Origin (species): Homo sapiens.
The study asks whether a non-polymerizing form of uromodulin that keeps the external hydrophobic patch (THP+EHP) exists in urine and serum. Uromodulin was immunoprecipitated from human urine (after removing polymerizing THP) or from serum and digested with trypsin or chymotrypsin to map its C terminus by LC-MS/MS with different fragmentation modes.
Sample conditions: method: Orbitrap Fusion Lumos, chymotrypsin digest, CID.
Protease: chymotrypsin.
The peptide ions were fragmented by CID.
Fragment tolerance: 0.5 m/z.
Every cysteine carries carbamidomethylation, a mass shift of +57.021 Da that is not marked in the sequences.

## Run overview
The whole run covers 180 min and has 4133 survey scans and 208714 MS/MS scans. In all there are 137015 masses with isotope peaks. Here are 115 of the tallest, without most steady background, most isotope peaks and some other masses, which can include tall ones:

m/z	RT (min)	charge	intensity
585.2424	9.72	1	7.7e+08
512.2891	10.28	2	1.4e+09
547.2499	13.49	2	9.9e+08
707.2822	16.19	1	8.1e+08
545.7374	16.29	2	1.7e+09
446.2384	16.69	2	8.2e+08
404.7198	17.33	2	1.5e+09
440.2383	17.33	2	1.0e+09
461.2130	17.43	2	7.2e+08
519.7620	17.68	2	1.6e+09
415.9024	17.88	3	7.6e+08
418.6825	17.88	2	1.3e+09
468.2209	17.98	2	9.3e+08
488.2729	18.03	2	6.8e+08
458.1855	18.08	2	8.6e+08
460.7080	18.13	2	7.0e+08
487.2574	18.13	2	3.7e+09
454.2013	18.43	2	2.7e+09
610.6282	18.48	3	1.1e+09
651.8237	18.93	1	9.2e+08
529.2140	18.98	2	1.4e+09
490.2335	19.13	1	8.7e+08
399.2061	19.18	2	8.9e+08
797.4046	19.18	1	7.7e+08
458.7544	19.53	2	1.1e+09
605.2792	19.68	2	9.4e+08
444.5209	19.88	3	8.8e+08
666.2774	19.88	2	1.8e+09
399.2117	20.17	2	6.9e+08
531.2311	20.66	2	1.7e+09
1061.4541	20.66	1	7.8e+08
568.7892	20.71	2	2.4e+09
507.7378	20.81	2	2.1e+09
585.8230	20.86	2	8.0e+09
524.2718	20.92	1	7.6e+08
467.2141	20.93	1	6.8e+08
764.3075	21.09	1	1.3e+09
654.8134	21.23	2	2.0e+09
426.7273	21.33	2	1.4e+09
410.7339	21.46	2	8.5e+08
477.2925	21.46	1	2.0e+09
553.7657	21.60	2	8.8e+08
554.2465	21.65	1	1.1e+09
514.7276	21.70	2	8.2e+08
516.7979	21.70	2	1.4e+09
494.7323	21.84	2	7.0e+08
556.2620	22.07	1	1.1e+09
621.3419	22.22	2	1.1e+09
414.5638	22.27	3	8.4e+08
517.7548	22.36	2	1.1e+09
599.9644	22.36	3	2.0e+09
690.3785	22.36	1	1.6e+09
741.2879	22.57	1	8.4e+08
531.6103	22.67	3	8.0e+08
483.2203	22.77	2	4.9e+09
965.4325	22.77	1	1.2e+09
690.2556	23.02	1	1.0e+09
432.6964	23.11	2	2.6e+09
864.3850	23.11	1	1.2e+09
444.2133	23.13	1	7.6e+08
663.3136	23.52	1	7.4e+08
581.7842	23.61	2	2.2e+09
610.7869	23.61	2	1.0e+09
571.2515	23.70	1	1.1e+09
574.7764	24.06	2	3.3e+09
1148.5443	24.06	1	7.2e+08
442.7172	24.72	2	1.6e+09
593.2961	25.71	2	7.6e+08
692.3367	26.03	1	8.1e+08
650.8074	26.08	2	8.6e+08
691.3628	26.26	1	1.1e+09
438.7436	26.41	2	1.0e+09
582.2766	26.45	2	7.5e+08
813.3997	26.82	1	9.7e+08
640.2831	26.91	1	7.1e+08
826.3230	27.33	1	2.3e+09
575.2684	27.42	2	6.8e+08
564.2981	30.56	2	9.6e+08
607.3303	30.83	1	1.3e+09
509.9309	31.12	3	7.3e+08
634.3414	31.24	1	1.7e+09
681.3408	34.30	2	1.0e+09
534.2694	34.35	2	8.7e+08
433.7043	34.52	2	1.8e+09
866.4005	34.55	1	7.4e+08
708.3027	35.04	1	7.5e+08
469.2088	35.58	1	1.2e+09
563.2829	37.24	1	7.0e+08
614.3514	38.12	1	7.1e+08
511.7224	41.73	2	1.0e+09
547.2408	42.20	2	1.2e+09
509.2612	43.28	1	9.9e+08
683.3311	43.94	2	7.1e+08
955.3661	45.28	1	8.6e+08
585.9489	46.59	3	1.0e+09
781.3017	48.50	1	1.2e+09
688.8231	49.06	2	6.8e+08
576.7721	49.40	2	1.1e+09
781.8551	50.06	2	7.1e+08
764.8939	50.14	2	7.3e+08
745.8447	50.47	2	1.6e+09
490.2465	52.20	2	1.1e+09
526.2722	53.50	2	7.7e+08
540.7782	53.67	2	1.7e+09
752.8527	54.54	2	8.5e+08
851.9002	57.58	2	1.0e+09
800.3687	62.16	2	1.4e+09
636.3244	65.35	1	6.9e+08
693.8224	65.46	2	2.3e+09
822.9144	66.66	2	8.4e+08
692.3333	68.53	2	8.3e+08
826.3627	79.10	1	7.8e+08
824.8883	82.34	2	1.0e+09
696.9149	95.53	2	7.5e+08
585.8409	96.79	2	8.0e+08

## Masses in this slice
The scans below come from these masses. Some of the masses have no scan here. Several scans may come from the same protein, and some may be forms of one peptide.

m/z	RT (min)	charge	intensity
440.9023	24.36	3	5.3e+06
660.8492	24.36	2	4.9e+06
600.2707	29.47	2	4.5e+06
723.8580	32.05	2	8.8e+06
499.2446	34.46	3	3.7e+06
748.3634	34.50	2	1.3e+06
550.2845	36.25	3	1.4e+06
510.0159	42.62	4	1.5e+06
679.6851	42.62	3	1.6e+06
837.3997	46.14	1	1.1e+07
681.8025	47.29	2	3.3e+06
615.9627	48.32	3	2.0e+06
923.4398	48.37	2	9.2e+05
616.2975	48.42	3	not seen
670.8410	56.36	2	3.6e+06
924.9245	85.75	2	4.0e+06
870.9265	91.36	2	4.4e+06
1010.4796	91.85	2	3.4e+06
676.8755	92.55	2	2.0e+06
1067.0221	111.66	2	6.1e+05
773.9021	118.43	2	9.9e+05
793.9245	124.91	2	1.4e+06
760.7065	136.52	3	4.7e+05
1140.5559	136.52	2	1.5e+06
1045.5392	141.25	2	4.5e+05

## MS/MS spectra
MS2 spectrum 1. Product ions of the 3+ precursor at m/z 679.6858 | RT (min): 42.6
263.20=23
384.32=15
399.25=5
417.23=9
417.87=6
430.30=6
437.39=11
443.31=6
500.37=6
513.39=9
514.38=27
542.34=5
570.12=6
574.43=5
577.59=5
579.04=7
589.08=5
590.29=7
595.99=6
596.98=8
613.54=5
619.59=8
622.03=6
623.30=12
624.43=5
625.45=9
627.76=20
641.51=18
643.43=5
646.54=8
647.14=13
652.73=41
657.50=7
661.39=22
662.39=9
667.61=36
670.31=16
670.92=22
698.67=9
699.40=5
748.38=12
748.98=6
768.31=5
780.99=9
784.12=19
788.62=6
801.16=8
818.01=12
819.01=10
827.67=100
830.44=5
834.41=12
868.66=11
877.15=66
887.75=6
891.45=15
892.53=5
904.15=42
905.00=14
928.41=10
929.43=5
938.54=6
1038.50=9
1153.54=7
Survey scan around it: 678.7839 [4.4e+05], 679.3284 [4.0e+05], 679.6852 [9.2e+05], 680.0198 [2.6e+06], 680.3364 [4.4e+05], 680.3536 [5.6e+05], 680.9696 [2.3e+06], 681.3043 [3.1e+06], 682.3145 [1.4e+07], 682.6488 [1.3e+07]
Fragment ions: 827.67 [y15^2]; 877.15 [y16^2]; 514.38 [a6]; 627.76 [y17^3]; 784.12 [y14^2]; 641.51 [y11^2 or b7]; 384.32 [b4]; 891.45 [y8]; 623.30 [y5]; 834.41 [y7]; 748.38 [y13^2]; 437.39 [y3]; 928.41 [b18^2]; 1038.50 [y9]; 801.16 [b16^2]; 1153.54 [y10]; 417.87 [y7^2]; 500.37 [b10^2]; 542.34 [b6]; 892.53 [y8 M+1]; 577.59 [y10^2]
Possible peptides:
- VGKVSAVDKDFGPNGEVRY [99%]
Protein: Protocadherin Fat 4 (FAT4, Q6V0I7)

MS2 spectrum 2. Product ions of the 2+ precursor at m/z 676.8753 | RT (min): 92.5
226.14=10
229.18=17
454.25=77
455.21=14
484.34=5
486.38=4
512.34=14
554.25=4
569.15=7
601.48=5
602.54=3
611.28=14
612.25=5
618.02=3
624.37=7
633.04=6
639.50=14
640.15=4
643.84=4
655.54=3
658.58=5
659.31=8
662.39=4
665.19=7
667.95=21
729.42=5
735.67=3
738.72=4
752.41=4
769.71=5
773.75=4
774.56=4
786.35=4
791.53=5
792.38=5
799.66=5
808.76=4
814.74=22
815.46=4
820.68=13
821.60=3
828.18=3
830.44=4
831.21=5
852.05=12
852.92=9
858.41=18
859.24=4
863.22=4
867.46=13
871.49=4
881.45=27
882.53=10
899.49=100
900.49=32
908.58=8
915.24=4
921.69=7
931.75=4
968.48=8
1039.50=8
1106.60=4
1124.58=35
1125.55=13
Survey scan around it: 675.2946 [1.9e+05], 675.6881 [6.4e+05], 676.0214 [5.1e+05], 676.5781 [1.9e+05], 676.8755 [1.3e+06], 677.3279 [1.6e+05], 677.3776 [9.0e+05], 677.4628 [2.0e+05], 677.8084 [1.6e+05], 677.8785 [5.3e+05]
Fragment ions: 899.49 [b9]; 454.25 [y4]; 1124.58 [b11]; 900.49 [b9 M+1]; 881.45 [b9-H2O]; 667.95 [prec-H2O^2]; 229.18 [y2]; 455.21 [y4 M+1]; 867.46 [y8]; 1125.55 [b11 M+1]; 882.53 [b9-H2O M+1]; 1039.50 [y10]; 968.48 [y9]; 624.37 [y6]; 729.42 [b7]; 486.38 [b5]; 786.35 [b8]; 752.41 [y7]; 1106.60 [b11-H2O]; 871.49 [a9]
Possible peptides:
- TVIATDQGIPQPL [99%]
Protein: Protocadherin Fat 4 (FAT4, Q6V0I7)

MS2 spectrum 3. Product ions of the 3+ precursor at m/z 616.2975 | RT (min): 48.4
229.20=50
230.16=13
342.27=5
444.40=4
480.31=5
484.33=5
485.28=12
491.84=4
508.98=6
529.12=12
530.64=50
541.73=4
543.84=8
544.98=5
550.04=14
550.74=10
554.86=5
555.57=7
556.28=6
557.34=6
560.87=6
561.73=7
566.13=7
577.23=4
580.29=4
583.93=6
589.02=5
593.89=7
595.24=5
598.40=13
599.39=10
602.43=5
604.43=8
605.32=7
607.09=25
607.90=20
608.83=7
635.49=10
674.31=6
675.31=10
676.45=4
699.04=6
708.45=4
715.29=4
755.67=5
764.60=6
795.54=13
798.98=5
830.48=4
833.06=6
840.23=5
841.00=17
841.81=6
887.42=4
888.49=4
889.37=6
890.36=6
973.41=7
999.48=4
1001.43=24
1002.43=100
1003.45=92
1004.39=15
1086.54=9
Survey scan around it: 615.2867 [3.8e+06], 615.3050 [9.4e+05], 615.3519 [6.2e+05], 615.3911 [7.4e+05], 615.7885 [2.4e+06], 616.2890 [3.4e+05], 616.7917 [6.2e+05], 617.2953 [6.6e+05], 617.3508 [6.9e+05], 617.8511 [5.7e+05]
Fragment ions: 607.09 [y11-H2O^2 or y11-NH3^2]; 598.40 [b6-H2O]; 833.06 [b16^2]; 764.60 [b15^2]; 484.33 [b5-NH3]; 480.31 [b9^2]; 602.43 [y5]; 715.29 [b7]; 444.40 [y8^2]; 887.42 [y8]
Possible peptides:
- RVSASDVDEGNNGLIHY isolated at M+1 [98%]
Protein: Protocadherin Fat 4 (FAT4, Q6V0I7)

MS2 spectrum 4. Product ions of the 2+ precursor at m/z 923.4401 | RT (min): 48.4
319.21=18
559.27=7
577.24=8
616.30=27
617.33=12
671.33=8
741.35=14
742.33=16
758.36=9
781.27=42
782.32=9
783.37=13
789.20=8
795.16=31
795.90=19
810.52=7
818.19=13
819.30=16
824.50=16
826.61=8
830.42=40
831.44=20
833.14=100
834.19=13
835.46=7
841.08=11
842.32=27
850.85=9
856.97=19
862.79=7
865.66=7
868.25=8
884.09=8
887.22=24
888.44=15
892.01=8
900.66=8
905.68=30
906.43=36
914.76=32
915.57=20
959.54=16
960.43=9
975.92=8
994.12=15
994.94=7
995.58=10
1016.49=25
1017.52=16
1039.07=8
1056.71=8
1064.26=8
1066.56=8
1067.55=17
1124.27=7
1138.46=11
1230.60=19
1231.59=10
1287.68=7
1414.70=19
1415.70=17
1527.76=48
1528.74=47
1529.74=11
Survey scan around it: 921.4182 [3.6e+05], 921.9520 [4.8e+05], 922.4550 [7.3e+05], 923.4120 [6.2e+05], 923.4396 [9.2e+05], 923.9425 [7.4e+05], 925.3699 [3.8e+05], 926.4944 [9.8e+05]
Fragment ions: 833.14 [b16^2]; 1527.76 [b15]; 1528.74 [b15 M+1]; 830.42 [y7 or b8]; 914.76 [prec-H2O^2]; 616.30 [b6]; 1016.49 [y9 or b10]; 1414.70 [b14]; 795.90 [y15^2]; 1230.60 [y11]; 319.21 [y2]; 1415.70 [b14 M+1]; 959.54 [b9]; 617.33 [b6 M+1]; 1231.59 [y11 M+1]; 960.43 [b9 M+1]
Possible peptides:
- RVSASDVDEGNNGLIHY [99%]
Protein: Protocadherin Fat 4 (FAT4, Q6V0I7)

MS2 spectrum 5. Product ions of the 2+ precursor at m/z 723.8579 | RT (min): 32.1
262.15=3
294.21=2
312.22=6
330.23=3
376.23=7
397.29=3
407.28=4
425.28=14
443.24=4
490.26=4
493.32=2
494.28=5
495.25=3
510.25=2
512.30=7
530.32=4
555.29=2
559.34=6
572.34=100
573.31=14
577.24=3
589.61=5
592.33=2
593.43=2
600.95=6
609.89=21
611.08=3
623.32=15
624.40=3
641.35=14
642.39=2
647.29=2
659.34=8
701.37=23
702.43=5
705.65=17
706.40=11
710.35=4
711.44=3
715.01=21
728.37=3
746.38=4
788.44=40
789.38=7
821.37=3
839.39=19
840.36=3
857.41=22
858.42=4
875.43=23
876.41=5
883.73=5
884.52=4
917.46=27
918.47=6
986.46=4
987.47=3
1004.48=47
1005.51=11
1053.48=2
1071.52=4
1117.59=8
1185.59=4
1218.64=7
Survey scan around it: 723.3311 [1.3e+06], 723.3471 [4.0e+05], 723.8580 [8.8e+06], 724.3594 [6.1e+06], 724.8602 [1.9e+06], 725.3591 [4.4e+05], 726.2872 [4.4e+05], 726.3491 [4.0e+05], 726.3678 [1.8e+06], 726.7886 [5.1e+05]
Fragment ions: 572.34 [y5]; 1004.48 [y9]; 788.44 [y7]; 917.46 [y8]; 701.37 [y6]; 875.43 [b8]; 857.41 [b8-H2O]; 609.89 [y11^2]; 715.01 [prec-H2O^2]; 425.28 [b4-H2O]; 573.31 [y5 M+1]; 641.35 [b6-H2O]; 1005.51 [y9 M+1]; 1117.59 [y10]; 659.34 [b6]; 512.30 [b5-H2O]; 789.38 [y7 M+1]; 376.23 [y3]; 1218.64 [y11]; 559.34 [y10^2]; 918.47 [y8 M+1]; 312.22 [b3-H2O]; 876.41 [b8 M+1]; 702.43 [y6 M+1]; 986.46 [y9-H2O]; 746.38 [b7]; 530.32 [b5]; 443.24 [b4]; 1185.59 [b11]; 858.42 [b8-H2O M+1]; 1071.52 [b10]; 262.15 [y2]; 728.37 [b7-H2O]; 330.23 [b3]; 642.39 [b6-H2O M+1]; 555.29 [y5-NH3]; 1053.48 [b10-H2O]
Possible peptides:
- EVTLSESEPVNSR [99%]
Protein: Protocadherin Fat 4 (FAT4, Q6V0I7)

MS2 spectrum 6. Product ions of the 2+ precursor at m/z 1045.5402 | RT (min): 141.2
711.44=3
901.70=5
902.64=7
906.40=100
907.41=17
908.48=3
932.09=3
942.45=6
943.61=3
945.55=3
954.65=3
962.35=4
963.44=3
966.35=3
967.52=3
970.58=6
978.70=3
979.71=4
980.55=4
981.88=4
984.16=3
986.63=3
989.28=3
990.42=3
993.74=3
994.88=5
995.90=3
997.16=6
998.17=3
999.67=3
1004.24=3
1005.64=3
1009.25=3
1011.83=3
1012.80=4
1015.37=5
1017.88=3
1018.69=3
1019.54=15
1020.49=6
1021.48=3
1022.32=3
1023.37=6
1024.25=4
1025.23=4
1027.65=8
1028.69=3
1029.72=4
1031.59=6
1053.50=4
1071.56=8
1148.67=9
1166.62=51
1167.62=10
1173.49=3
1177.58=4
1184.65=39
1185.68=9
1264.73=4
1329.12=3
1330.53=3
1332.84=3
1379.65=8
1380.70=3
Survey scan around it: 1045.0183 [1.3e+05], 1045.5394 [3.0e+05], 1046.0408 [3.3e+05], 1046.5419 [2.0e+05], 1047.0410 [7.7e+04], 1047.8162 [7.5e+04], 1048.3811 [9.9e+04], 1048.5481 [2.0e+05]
Fragment ions: 906.40 [y8]; 1166.62 [b12-H2O]; 1184.65 [b12]; 907.41 [y8 M+1]; 1019.54 [y9]; 1185.68 [b12 M+1]; 1071.56 [b11]; 1379.65 [y13]; 1020.49 [y9 M+1]; 970.58 [b10]; 1053.50 [b11-H2O]; 1177.58 [y11]; 711.44 [b7]; 1380.70 [y13 M+1]
Possible peptides:
- SLVIQAVDSGTIPLN[Deamidated]STCTL [80%]
Protein: Protocadherin Fat 4 (FAT4, Q6V0I7), if the peptide is right

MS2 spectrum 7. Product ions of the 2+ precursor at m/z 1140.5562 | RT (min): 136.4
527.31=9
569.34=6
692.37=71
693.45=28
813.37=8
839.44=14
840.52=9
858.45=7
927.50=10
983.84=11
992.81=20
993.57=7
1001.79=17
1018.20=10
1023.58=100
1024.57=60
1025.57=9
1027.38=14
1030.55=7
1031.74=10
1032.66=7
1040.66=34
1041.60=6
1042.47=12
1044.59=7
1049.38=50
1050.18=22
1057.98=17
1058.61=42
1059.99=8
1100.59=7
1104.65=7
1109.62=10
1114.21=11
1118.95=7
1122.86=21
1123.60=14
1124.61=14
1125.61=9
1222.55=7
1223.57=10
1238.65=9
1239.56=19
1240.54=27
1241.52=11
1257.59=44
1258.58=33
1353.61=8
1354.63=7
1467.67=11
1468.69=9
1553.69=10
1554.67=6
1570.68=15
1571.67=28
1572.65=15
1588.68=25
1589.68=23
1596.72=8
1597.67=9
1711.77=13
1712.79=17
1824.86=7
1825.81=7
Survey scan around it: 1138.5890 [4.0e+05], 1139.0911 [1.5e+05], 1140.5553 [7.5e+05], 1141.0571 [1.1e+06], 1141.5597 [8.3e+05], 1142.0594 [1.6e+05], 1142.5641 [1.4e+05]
Fragment ions: 1023.58 [y9]; 692.37 [y6]; 1024.57 [y9 M+1]; 1257.59 [b11]; 1258.58 [b11 M+1]; 1571.67 [b14-NH3]; 693.45 [y6 M+1]; 1240.54 [b11-NH3]; 1588.68 [b14]; 1589.68 [b14 M+1]; 1239.56 [b11-H2O]; 1057.98 [b19^2]; 1712.79 [y15 M+1]; 1572.65 [b14-NH3 M+1]; 1570.68 [b14-H2O]; 1124.61 [y10]; 839.44 [y7]; 1711.77 [y15]; 1042.47 [b9]; 1241.52 [b11-NH3 M+1]; 1467.67 [y13]; 927.50 [b8]; 1125.61 [y10 M+1]; 840.52 [y7 M+1]; 1468.69 [y13 M+1]; 1597.67 [y14 M+1]; 1238.65 [y11]; 1353.61 [y12]; 813.37 [b7]; 1596.72 [y14]; 1825.81 [y16 M+1]; 1824.86 [y16]; 1354.63 [b12]; 569.34 [b5]
Possible peptides:
- NIDILDENDNTPSFPKSTLF [99%]
Protein: Protocadherin Fat 4 (FAT4, Q6V0I7)

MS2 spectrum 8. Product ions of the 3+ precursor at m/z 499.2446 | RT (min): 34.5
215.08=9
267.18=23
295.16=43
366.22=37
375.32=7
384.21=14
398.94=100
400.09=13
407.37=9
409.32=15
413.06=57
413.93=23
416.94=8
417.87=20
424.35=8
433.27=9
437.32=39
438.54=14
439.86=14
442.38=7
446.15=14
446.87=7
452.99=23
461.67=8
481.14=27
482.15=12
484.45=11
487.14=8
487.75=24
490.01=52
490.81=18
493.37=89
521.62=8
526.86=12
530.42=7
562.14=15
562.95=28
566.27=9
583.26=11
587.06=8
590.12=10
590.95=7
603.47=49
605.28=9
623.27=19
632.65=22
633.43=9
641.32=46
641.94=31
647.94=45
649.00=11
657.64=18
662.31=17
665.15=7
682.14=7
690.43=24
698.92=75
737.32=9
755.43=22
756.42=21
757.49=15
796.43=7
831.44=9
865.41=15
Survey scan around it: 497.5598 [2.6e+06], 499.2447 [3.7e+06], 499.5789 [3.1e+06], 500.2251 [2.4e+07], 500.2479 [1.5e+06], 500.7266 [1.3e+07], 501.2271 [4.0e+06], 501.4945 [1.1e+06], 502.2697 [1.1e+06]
Against scan 1, this peptide measures about 541.32 Da lighter. The peaks in common include that scan's y5 and y7^2. Moved by the same mass, divided by the ion's charge: scan 1's b16^2 to 530.42 (b10^2 here).
Fragment ions: 493.37 [prec-H2O^3]; 698.92 [y12^2]; 641.32 [y11^2]; 437.32 [y3 or b8^2]; 417.87 [y7^2]; 623.27 [y5]; 662.31 [b6]; 446.15 [y8^2]; 737.32 [y6]; 566.27 [y4]; 605.28 [b5]; 215.08 [b2]; 530.42 [b10^2]
Possible peptides:
- VDKDFGPNGEVRY [99%]
Protein: Protocadherin Fat 4 (FAT4, Q6V0I7)

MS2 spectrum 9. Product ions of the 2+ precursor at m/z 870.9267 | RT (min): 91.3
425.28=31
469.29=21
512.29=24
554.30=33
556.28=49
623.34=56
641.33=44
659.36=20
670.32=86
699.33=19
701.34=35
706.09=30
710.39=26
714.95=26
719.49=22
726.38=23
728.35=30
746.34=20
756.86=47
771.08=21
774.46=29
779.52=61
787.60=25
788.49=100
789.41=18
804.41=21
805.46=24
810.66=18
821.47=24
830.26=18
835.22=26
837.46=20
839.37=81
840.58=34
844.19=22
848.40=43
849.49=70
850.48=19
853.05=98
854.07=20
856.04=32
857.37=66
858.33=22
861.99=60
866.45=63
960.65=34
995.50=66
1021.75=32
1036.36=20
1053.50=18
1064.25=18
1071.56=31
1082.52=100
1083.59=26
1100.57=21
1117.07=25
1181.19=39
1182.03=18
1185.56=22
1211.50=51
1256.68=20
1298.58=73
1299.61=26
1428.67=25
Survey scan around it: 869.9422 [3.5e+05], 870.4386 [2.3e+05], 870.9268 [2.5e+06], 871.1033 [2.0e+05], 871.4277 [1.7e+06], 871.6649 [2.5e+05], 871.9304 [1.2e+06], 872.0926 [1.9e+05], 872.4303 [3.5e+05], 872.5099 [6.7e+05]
Compared with scan 5, the neutral mass is about 294.14 Da heavier. Shared peaks include scan 5's b6, b7, b10 and b11. Moved by the same mass: scan 5's y2 to 556.28 (y4 here), y3 to 670.32 (y5 here), y5 to 866.45 (y7 here), y6 to 995.50 (y8 here), y7 to 1082.52 (y9 here).
Fragment ions: 788.49 [b14^2]; 1082.52 [y9]; 670.32 [y5]; 1298.58 [y11]; 857.37 [b8-H2O]; 995.50 [y8]; 866.45 [y7]; 861.99 [prec-H2O^2]; 1211.50 [y10]; 556.28 [y4]; 756.86 [y13^2]; 641.33 [b6-H2O]; 1071.56 [b10]; 425.28 [b4-H2O]; 728.35 [b7-H2O]; 1083.59 [y9 M+1]; 1299.61 [y11 M+1]; 714.95 [b13^2]; 1428.67 [b13]; 512.29 [b5-H2O]; 858.33 [b8-H2O M+1]; 1185.56 [b11]; 469.29 [y3]; 746.34 [b7]; 659.36 [b6]; 1053.50 [b10-H2O]
Possible peptides:
- EVTLSESEPVNSRFF [99%]
Protein: Protocadherin Fat 4 (FAT4, Q6V0I7)

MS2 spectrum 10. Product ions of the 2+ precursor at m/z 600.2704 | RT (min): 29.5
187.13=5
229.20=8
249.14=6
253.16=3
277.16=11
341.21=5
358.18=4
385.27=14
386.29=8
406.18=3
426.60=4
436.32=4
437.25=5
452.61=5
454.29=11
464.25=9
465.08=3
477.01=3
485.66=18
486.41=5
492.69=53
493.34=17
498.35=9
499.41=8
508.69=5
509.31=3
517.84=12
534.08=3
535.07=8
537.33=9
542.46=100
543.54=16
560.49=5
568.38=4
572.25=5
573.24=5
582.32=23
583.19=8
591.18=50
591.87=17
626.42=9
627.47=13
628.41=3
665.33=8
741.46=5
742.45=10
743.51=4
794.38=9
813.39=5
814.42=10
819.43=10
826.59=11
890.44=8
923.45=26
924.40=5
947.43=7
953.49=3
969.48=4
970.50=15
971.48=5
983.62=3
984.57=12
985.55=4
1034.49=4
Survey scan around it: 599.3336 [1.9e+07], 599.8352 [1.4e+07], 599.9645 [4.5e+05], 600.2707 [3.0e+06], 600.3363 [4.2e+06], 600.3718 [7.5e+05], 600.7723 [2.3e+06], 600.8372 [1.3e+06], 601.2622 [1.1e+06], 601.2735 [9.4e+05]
Fragment ions: 591.18 [prec-H2O^2]; 923.45 [y8]; 517.84 [b9^2 or y9-H2O^2]; 277.16 [b2]; 819.43 [b6]; 794.38 [y7]; 537.33 [y5]; 665.33 [y6]; 890.44 [b7]; 947.43 [b8]; 249.14 [a2]; 924.40 [y8 M+1]; 406.18 [b3]; 253.16 [y2]
Possible peptides:
- FEEEQRAGSF [99%]
Protein: Protocadherin Fat 4 (FAT4, Q6V0I7)

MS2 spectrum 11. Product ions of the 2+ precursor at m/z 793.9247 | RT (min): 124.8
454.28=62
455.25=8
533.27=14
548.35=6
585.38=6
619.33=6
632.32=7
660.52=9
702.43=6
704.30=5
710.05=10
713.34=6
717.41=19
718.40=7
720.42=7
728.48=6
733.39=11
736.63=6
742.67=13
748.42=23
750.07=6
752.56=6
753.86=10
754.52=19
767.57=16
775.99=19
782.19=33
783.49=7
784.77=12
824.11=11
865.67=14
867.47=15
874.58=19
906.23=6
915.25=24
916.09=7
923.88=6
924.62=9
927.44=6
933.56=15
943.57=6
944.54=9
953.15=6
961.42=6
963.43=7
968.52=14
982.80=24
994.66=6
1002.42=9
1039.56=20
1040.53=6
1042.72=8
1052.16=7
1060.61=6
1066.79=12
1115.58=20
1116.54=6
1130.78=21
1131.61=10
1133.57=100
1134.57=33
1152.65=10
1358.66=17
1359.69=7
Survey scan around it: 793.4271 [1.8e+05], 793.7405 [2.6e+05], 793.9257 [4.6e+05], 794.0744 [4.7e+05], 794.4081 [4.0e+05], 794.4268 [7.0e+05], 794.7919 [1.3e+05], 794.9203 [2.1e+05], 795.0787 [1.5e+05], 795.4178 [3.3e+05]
Relative to scan 2, this peptide measures about 234.10 Da heavier. The peaks in common include that scan's y4, y7, y8, y9 and y10. Shifted by that mass: scan 2's b5 to 720.42 (b7 here), b7 to 963.43 (b9 here), b9 to 1133.57 (b11 here), b11 to 1358.66 (b13 here).
Fragment ions: 1133.57 [b11]; 454.28 [y4]; 1134.57 [b11 M+1]; 1039.56 [y10]; 1115.58 [b11-H2O]; 1358.66 [b13]; 867.47 [y8]; 968.52 [y9]; 784.77 [prec-H2O^2]; 1152.65 [y11]; 1002.42 [b10-H2O]; 455.25 [y4 M+1]; 1359.69 [b13 M+1]; 720.42 [b7]; 963.43 [b9]; 702.43 [b7-H2O]; 548.35 [b5]; 619.33 [b6]; 1040.53 [y10 M+1]; 752.56 [y7]
Possible peptides:
- SFTVIATDQGIPQPL [99%]
Protein: Protocadherin Fat 4 (FAT4, Q6V0I7)

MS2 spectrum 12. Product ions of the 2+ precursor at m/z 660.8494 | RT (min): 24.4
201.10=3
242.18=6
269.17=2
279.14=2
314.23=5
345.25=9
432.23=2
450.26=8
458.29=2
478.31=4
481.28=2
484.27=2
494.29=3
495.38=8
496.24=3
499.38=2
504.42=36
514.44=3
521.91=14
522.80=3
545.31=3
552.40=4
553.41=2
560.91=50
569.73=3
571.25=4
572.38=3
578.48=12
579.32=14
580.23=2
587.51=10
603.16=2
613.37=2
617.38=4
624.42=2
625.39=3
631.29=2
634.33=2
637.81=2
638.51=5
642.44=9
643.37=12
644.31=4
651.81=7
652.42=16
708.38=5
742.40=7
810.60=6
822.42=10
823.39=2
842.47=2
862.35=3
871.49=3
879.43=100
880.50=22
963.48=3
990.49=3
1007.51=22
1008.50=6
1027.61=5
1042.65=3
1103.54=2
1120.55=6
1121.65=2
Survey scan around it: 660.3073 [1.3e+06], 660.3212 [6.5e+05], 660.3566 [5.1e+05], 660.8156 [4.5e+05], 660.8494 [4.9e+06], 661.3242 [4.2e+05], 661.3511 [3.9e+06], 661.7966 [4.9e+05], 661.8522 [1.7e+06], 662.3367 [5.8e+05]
Fragment ions: 879.43 [y7]; 560.91 [y9^2]; 504.42 [y8^2]; 880.50 [y7 M+1]; 1007.51 [y8]; 579.32 [y4]; 578.48 [b10^2]; 822.42 [y6]; 495.38 [y8-H2O^2]; 450.26 [y3]; 742.40 [b7]; 1008.50 [y8 M+1]; 1120.55 [y9]; 314.23 [b3]; 1027.61 [b9]; 708.38 [y5]; 617.38 [y10^2]; 990.49 [y8-NH3]; 871.49 [b8]; 201.10 [b2]; 862.35 [y7-NH3]; 613.37 [b6]; 580.23 [y4 M+1]; 823.39 [y6 M+1]; 481.28 [b5-H2O]; 499.38 [b5]; 1103.54 [y9-NH3]; 432.23 [y3-H2O]; 1121.65 [y9 M+1]
Possible peptides:
- SIIKGNEERQF [99%]
Protein: Protocadherin Fat 4 (FAT4, Q6V0I7)

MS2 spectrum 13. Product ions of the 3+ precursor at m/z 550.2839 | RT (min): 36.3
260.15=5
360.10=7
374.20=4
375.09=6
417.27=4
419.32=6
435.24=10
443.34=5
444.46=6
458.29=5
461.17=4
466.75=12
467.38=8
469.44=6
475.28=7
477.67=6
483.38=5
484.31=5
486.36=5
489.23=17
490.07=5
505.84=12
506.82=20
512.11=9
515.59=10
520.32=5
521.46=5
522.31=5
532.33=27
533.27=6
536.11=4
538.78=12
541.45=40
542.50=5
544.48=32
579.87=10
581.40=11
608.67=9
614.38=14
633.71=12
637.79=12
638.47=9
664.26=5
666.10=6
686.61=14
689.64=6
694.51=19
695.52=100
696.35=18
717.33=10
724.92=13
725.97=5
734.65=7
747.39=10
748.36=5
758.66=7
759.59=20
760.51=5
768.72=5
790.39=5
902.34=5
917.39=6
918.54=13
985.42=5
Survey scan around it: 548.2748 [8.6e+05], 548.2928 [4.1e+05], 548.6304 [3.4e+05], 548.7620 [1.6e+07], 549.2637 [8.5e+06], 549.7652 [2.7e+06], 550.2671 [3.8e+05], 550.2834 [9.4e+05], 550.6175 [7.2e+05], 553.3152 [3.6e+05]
Fragment ions: 695.52 [y12^2]; 544.48 [prec-H2O^3]; 506.82 [y13^3]; 759.59 [y13^2]; 694.51 [b12^2]; 466.75 [y8^2]; 637.79 [b11^2 or y11^2]; 581.40 [y10^2]; 747.39 [y6]; 717.33 [b6]; 902.34 [b8]; 748.36 [y6 M+1]; 260.15 [b2]; 522.31 [y4]
Possible peptides:
- MKDINDNAPKFLKD [99%]
Protein: Protocadherin Fat 4 (FAT4, Q6V0I7)

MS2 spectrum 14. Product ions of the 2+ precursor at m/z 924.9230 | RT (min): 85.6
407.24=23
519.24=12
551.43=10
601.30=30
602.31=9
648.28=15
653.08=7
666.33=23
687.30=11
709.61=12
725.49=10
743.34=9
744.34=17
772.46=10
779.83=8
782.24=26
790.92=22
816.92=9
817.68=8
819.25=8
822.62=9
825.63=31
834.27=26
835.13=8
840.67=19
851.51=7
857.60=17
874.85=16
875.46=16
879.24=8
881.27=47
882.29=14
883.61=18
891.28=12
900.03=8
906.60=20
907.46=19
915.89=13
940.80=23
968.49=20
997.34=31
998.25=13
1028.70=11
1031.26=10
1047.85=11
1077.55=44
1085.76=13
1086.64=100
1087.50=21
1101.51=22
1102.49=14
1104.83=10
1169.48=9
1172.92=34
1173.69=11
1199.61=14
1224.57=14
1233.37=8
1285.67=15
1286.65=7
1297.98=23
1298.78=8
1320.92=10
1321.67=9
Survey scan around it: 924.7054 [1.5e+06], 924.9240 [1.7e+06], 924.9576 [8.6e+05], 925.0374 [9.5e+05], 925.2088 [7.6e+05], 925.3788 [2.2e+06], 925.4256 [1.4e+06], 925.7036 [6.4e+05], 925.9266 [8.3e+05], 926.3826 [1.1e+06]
Fragment ions: 881.27 [b8]; 1077.55 [b10]; 825.63 [b15-H2O^2]; 968.49 [y8]; 875.46 [y15^2]; 1224.57 [b11]; 882.29 [b8 M+1]; 915.89 [prec-H2O^2]; 772.46 [y6]; 1169.48 [y10]
Possible peptides:
- VHDVNDNSPVFDQLSY [90%]
Protein: Protocadherin Fat 4 (FAT4, Q6V0I7)

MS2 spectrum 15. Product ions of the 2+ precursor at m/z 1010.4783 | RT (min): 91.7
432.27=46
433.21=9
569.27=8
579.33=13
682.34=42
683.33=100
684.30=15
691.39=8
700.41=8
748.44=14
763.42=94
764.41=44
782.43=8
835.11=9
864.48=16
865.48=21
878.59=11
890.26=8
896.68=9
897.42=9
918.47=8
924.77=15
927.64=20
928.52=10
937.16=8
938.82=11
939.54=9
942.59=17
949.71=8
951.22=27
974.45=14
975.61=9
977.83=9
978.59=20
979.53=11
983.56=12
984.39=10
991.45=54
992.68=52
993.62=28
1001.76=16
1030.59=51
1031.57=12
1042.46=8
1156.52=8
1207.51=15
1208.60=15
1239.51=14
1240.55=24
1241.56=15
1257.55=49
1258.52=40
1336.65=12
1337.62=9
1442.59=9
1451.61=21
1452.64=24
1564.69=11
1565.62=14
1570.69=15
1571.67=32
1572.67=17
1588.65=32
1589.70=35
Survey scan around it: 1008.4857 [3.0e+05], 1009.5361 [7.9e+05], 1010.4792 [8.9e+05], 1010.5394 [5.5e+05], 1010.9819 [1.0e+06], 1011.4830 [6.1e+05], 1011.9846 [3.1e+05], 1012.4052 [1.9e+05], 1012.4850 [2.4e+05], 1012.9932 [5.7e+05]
Relative to scan 7, the neutral mass is about 260.16 Da lighter. Recurring here: that scan's b5, b9, b11 and b14. Moved by the same mass: that scan's y6 to 432.27 (y4 here), y7 to 579.33 (y5 here), y9 to 763.42 (y7 here), y10 to 864.48 (y8 here), y11 to 978.59 (y9 here).
Fragment ions: 763.42 [y7]; 1257.55 [b11]; 432.27 [y4]; 764.41 [y7 M+1]; 1258.52 [b11 M+1]; 1589.70 [b14 M+1]; 1571.67 [b14-NH3]; 1588.65 [b14]; 1240.55 [b11-NH3]; 1452.64 [y13 M+1]; 1451.61 [y13]; 978.59 [y9]; 1572.67 [b14-NH3 M+1]; 1001.76 [prec-H2O^2]; 864.48 [y8]; 1207.51 [y11]; 1570.69 [b14-H2O]; 1241.56 [b11-NH3 M+1]; 1239.51 [b11-H2O]; 579.33 [y5]; 1336.65 [y12]; 979.53 [y9 M+1]; 1564.69 [y14]; 433.21 [y4 M+1]; 1156.52 [b10]; 1042.46 [b9]; 569.27 [b5]
Possible peptides:
- NIDILDENDNTPSFPKST [99%]
Protein: Protocadherin Fat 4 (FAT4, Q6V0I7)

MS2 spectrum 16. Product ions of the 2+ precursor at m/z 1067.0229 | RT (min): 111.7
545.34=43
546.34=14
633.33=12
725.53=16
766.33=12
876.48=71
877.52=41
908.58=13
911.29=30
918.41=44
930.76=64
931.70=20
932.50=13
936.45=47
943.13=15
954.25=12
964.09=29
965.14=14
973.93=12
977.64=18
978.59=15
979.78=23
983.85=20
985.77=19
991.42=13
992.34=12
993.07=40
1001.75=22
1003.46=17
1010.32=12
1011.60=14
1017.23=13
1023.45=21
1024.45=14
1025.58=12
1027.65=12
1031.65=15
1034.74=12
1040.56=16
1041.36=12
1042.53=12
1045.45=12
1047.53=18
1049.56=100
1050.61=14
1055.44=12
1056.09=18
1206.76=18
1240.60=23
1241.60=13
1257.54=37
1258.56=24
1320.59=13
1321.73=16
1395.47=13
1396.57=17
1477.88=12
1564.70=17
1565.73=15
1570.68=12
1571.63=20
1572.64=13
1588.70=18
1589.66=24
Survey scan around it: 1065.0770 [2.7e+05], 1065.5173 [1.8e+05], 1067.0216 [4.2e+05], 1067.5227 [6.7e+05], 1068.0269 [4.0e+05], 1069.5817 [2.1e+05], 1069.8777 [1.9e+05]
Compared with scan 15, this peptide measures about 113.09 Da heavier. Shared peaks include scan 15's b9, b11 and b14. Moved by the same mass: scan 15's y4 to 545.34 (y5 here), y7 to 876.48 (y8 here), y8 to 977.64 (y9 here), y11 to 1320.59 (y12 here), y13 to 1564.70 (y14 here).
Fragment ions: 876.48 [y8]; 545.34 [y5]; 877.52 [y8 M+1]; 1257.54 [b11]; 1258.56 [b11 M+1]; 1240.60 [b11-NH3]; 1571.63 [b14-NH3]; 1588.70 [b14]; 977.64 [y9]; 1564.70 [y14]; 725.53 [y13^2]; 1565.73 [y14 M+1]; 1241.60 [b11-NH3 M+1]; 1320.59 [y12]; 1572.64 [b14-NH3 M+1]; 1042.53 [b9]; 1570.68 [b14-H2O]
Possible peptides:
- NIDILDENDNTPSFPKSTL [99%]
Protein: Protocadherin Fat 4 (FAT4, Q6V0I7)

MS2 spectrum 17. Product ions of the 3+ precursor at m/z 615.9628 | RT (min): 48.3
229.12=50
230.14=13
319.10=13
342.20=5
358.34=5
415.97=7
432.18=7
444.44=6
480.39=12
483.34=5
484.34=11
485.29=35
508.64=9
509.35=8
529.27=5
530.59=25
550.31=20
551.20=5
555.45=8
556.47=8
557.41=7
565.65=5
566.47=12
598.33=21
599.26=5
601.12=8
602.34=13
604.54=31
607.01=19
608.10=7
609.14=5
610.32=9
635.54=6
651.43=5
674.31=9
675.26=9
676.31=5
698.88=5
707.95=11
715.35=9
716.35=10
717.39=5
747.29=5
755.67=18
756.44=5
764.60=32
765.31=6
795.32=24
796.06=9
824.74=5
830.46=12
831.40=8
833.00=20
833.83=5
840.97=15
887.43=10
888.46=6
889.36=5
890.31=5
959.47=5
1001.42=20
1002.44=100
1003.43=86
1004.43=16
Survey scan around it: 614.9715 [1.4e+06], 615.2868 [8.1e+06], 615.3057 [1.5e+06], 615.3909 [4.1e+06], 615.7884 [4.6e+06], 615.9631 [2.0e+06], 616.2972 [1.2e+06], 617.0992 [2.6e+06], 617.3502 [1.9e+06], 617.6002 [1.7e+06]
The same neutral mass as scan 4, at another charge and at about the same time. Recurring here: scan 4's b9, b16^2, y2 and y15^2.
Fragment ions: 764.60 [b15^2]; 598.33 [b6-H2O]; 833.00 [b16^2]; 602.34 [y5]; 319.10 [y2]; 566.47 [y10^2]; 830.46 [y7 or b8]; 480.39 [b9^2]; 707.95 [b14^2 or y13-H2O^2]; 484.34 [b5-NH3]; 887.43 [y8]; 716.35 [y6]; 610.32 [prec-H2O^3]; 715.35 [b7]; 796.06 [y15^2]; 508.64 [y9^2 or b10^2]; 432.18 [y3]; 444.44 [y8^2]; 888.46 [y8 M+1]; 358.34 [b7^2]; 717.39 [y6 M+1]; 698.88 [b14-H2O^2]; 959.47 [b9]; 651.43 [b13^2]; 483.34 [b5-H2O]
Possible peptides:
- RVSASDVDEGNNGLIHY [99%]
Protein: Protocadherin Fat 4 (FAT4, Q6V0I7)

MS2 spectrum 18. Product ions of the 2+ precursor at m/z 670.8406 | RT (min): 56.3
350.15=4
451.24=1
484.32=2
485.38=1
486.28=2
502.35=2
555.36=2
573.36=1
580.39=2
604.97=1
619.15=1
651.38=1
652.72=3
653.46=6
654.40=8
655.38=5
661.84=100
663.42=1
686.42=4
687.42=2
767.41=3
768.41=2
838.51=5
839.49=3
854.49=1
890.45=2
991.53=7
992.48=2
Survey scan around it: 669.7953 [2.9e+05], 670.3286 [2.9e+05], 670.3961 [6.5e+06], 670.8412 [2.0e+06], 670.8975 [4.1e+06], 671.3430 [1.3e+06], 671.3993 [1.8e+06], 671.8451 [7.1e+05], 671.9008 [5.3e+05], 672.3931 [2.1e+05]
Fragment ions: 661.84 [prec-H2O^2]; 991.53 [b9]; 350.15 [y3]; 992.48 [b9 M+1]; 451.24 [y4]
Possible peptides:
- IGKLDYEATPAY [90%]
Protein: Protocadherin Fat 4 (FAT4, Q6V0I7)

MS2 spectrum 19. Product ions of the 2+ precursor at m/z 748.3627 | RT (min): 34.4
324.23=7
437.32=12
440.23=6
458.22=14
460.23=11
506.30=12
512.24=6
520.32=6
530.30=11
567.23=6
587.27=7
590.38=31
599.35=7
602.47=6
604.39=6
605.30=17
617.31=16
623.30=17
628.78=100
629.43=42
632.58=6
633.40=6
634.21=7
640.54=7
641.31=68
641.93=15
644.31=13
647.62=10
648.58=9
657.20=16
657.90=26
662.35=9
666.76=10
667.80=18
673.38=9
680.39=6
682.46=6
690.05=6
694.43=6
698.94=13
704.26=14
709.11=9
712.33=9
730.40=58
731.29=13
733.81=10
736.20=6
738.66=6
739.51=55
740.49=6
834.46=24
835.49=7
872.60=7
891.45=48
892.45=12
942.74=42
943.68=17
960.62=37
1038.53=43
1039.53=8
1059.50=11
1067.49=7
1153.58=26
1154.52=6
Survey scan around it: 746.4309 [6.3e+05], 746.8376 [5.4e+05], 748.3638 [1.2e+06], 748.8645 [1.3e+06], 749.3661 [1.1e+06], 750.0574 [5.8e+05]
Same neutral mass as scan 8, at another charge and at about the same time. The peaks in common include scan 8's b5, b6, b10^2, y5, y11^2 and y12^2.
Fragment ions: 641.31 [y11^2]; 739.51 [prec-H2O^2]; 891.45 [y8]; 1038.53 [y9]; 657.90 [b12^2]; 1153.58 [y10]; 834.46 [y7]; 605.30 [b5]; 623.30 [y5]; 458.22 [b4]; 698.94 [y12^2]; 644.31 [b6-H2O]; 892.45 [y8 M+1]; 437.32 [y3]; 530.30 [b10^2]; 1059.50 [b10]; 662.35 [b6]; 1039.53 [y9 M+1]; 835.49 [y7 M+1]; 587.27 [b5-H2O]; 440.23 [b4-H2O]; 1154.52 [y10 M+1]
Possible peptides:
- VDKDFGPNGEVRY [99%]
Protein: Protocadherin Fat 4 (FAT4, Q6V0I7)

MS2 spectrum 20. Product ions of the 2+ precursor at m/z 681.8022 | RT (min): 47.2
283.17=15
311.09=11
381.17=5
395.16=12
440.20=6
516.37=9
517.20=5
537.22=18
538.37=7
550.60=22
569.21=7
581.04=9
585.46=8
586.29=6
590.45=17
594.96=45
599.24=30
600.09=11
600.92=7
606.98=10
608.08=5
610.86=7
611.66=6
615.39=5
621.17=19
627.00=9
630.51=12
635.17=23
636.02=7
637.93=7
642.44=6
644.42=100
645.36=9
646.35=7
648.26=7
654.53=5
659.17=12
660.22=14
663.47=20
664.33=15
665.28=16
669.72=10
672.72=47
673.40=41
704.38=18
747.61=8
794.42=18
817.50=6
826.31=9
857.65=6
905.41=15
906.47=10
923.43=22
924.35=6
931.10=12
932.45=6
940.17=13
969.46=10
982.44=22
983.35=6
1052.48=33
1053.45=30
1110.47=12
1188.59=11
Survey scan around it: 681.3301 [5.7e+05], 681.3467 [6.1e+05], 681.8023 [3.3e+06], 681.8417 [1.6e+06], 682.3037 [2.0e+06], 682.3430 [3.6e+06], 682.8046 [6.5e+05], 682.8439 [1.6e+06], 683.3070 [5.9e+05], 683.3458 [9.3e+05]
Compared with scan 10, this peptide measures about 163.06 Da heavier. The peaks in common include scan 10's y5, y6, y7 and y8. Shifted by that mass: that scan's b2 to 440.20 (b3 here), b3 to 569.21 (b4 here), b6 to 982.44 (b7 here), b8 to 1110.47 (b9 here).
Fragment ions: 672.72 [prec-H2O^2]; 1052.48 [y9]; 599.24 [b10^2]; 923.43 [y8]; 982.44 [b7]; 794.42 [y7]; 537.22 [y5]; 665.28 [y6]; 905.41 [y8-H2O]; 283.17 [a2]; 1110.47 [b9]; 311.09 [b2]; 906.47 [y8-H2O M+1]; 826.31 [b6]; 538.37 [y5 M+1]; 648.26 [y6-NH3]; 569.21 [b4]; 983.35 [b7 M+1]; 924.35 [y8 M+1]; 440.20 [b3]; 381.17 [y4]
Possible peptides:
- YFEEEQRAGSF [99%]
Protein: Protocadherin Fat 4 (FAT4, Q6V0I7)

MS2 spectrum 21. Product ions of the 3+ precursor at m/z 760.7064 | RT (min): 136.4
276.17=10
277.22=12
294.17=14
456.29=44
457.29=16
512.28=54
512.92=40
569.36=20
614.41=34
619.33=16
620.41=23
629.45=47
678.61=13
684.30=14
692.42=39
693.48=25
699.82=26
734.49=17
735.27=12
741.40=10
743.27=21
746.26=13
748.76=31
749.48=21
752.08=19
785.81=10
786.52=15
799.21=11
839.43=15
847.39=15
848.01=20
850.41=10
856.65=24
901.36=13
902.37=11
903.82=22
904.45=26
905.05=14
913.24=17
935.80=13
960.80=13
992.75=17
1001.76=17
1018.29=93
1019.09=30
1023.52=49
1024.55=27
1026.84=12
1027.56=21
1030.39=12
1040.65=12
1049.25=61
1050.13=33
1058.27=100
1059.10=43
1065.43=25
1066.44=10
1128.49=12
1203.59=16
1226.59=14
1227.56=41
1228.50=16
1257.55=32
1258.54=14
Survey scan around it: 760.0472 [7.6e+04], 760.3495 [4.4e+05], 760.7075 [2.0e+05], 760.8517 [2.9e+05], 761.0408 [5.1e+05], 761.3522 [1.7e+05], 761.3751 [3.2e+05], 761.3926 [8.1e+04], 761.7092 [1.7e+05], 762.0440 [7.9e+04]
Same neutral mass as scan 7, at another charge and at about the same time. Recurring here: scan 7's b5, b11, b19^2, y6, y7 and y9.
Fragment ions: 1058.27 [b19^2]; 1049.25 [b19-H2O^2]; 512.28 [y9^2]; 1023.52 [y9]; 629.45 [b11^2]; 456.29 [b4]; 692.42 [y6]; 1257.55 [b11]; 1024.55 [y9 M+1]; 856.65 [y15^2]; 569.36 [b5]; 1001.76 [b18^2]; 913.24 [y16^2]; 734.49 [y13^2]; 457.29 [b4 M+1]; 839.43 [y7]; 1258.54 [b11 M+1]; 684.30 [b6]; 799.21 [y14^2]
Possible peptides:
- NIDILDENDNTPSFPKSTLF [99%]
Protein: Protocadherin Fat 4 (FAT4, Q6V0I7)

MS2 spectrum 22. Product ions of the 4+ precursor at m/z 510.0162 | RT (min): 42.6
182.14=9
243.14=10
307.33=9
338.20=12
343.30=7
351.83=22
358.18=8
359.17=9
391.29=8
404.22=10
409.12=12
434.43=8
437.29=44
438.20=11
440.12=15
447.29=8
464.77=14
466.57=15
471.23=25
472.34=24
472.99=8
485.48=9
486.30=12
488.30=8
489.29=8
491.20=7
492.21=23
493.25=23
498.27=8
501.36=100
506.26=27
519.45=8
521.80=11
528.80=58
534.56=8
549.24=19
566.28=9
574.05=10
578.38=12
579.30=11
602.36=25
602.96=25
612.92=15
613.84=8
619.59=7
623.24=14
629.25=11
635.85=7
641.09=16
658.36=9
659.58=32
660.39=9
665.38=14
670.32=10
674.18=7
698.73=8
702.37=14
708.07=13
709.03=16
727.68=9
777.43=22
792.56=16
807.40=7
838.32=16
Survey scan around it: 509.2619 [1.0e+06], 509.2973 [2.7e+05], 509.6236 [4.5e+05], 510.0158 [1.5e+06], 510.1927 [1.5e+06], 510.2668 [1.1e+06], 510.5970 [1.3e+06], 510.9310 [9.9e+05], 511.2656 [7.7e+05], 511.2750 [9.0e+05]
Fragment ions: 437.29 [y3]; 471.23 [b5]; 602.36 [b12^2]; 549.24 [y4-NH3]; 623.24 [y5]; 708.07 [b14^2]; 338.20 [y2]; 438.20 [y3 M+1]; 574.05 [b11^2]; 566.28 [y4]; 182.14 [y1]
Possible peptides:
- VGKVSAVDKDFGPNGEVRY [99%]
Protein: Protocadherin Fat 4 (FAT4, Q6V0I7)

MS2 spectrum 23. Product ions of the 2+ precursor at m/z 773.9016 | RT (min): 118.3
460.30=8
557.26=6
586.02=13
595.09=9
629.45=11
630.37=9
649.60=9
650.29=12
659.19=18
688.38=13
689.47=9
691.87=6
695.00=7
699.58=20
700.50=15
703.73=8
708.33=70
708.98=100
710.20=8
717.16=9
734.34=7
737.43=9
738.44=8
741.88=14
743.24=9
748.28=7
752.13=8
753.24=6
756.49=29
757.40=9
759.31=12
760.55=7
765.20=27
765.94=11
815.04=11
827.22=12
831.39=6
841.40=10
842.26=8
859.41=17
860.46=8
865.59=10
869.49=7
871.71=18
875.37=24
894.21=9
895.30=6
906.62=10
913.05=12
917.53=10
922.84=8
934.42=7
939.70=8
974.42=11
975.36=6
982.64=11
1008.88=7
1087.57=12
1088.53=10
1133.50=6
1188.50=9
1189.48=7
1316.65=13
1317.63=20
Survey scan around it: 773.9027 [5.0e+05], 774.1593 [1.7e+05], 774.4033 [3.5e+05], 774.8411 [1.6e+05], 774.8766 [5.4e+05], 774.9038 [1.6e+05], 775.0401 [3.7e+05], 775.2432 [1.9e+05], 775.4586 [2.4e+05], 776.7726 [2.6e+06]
Fragment ions: 859.41 [b9]; 688.38 [y6]; 1316.65 [b13]; 759.31 [y7]; 1087.57 [b11]; 974.42 [b10]; 841.40 [b9-H2O]; 917.53 [y9]; 1088.53 [b11 M+1]; 1188.50 [b12]; 460.30 [y4]; 860.46 [b9 M+1]; 1189.48 [b12 M+1]; 1133.50 [y11]; 975.36 [b10 M+1]; 831.39 [a9]
Possible peptides:
- QATISESAAN[Deamidated]LTQVL [98%]
Protein: Protocadherin Fat 4 (FAT4, Q6V0I7)

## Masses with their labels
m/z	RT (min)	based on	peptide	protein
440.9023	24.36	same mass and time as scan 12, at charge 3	SIIKGNEERQF	FAT4
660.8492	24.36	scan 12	SIIKGNEERQF	FAT4
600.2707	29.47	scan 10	FEEEQRAGSF	FAT4
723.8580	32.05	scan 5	EVTLSESEPVNSR	FAT4
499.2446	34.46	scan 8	VDKDFGPNGEVRY	FAT4
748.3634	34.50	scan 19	VDKDFGPNGEVRY	FAT4
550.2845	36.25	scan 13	MKDINDNAPKFLKD	FAT4
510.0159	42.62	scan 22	VGKVSAVDKDFGPNGEVRY	FAT4
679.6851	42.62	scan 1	VGKVSAVDKDFGPNGEVRY	FAT4
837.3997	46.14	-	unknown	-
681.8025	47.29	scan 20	YFEEEQRAGSF	FAT4
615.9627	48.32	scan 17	RVSASDVDEGNNGLIHY	FAT4
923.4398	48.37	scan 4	RVSASDVDEGNNGLIHY	FAT4
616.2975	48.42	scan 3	RVSASDVDEGNNGLIHY isolated at M+1	FAT4
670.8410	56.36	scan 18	IGKLDYEATPAY	FAT4
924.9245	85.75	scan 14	VHDVNDNSPVFDQLSY	FAT4
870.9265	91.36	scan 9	EVTLSESEPVNSRFF	FAT4
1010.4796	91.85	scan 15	NIDILDENDNTPSFPKST	FAT4
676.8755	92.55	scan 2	TVIATDQGIPQPL	FAT4
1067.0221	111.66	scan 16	NIDILDENDNTPSFPKSTL	FAT4
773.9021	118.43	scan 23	QATISESAAN[Deamidated]LTQVL	FAT4
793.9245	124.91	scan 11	SFTVIATDQGIPQPL	FAT4
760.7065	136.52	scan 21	NIDILDENDNTPSFPKSTLF	FAT4
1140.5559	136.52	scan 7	NIDILDENDNTPSFPKSTLF	FAT4
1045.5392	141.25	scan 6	SLVIQAVDSGTIPLN[Deamidated]STCTL (uncertain)	FAT4, if the peptide is right

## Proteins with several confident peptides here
- Scans 1, 2, 3, 4, 5, 7, 8, 9, 10, 11, 12, 13, 14, 15, 16, 17, 18, 19, 20, 21, 22 and 23: 17 peptides of Protocadherin Fat 4 (FAT4, Q6V0I7). These scans cover residues 986-1016, 1108-1137, 1176-1190, 1200-1213, 1216-1258, 1270-1281 and 1302-1321 of its 4981 residues. Scan 6 may belong here too.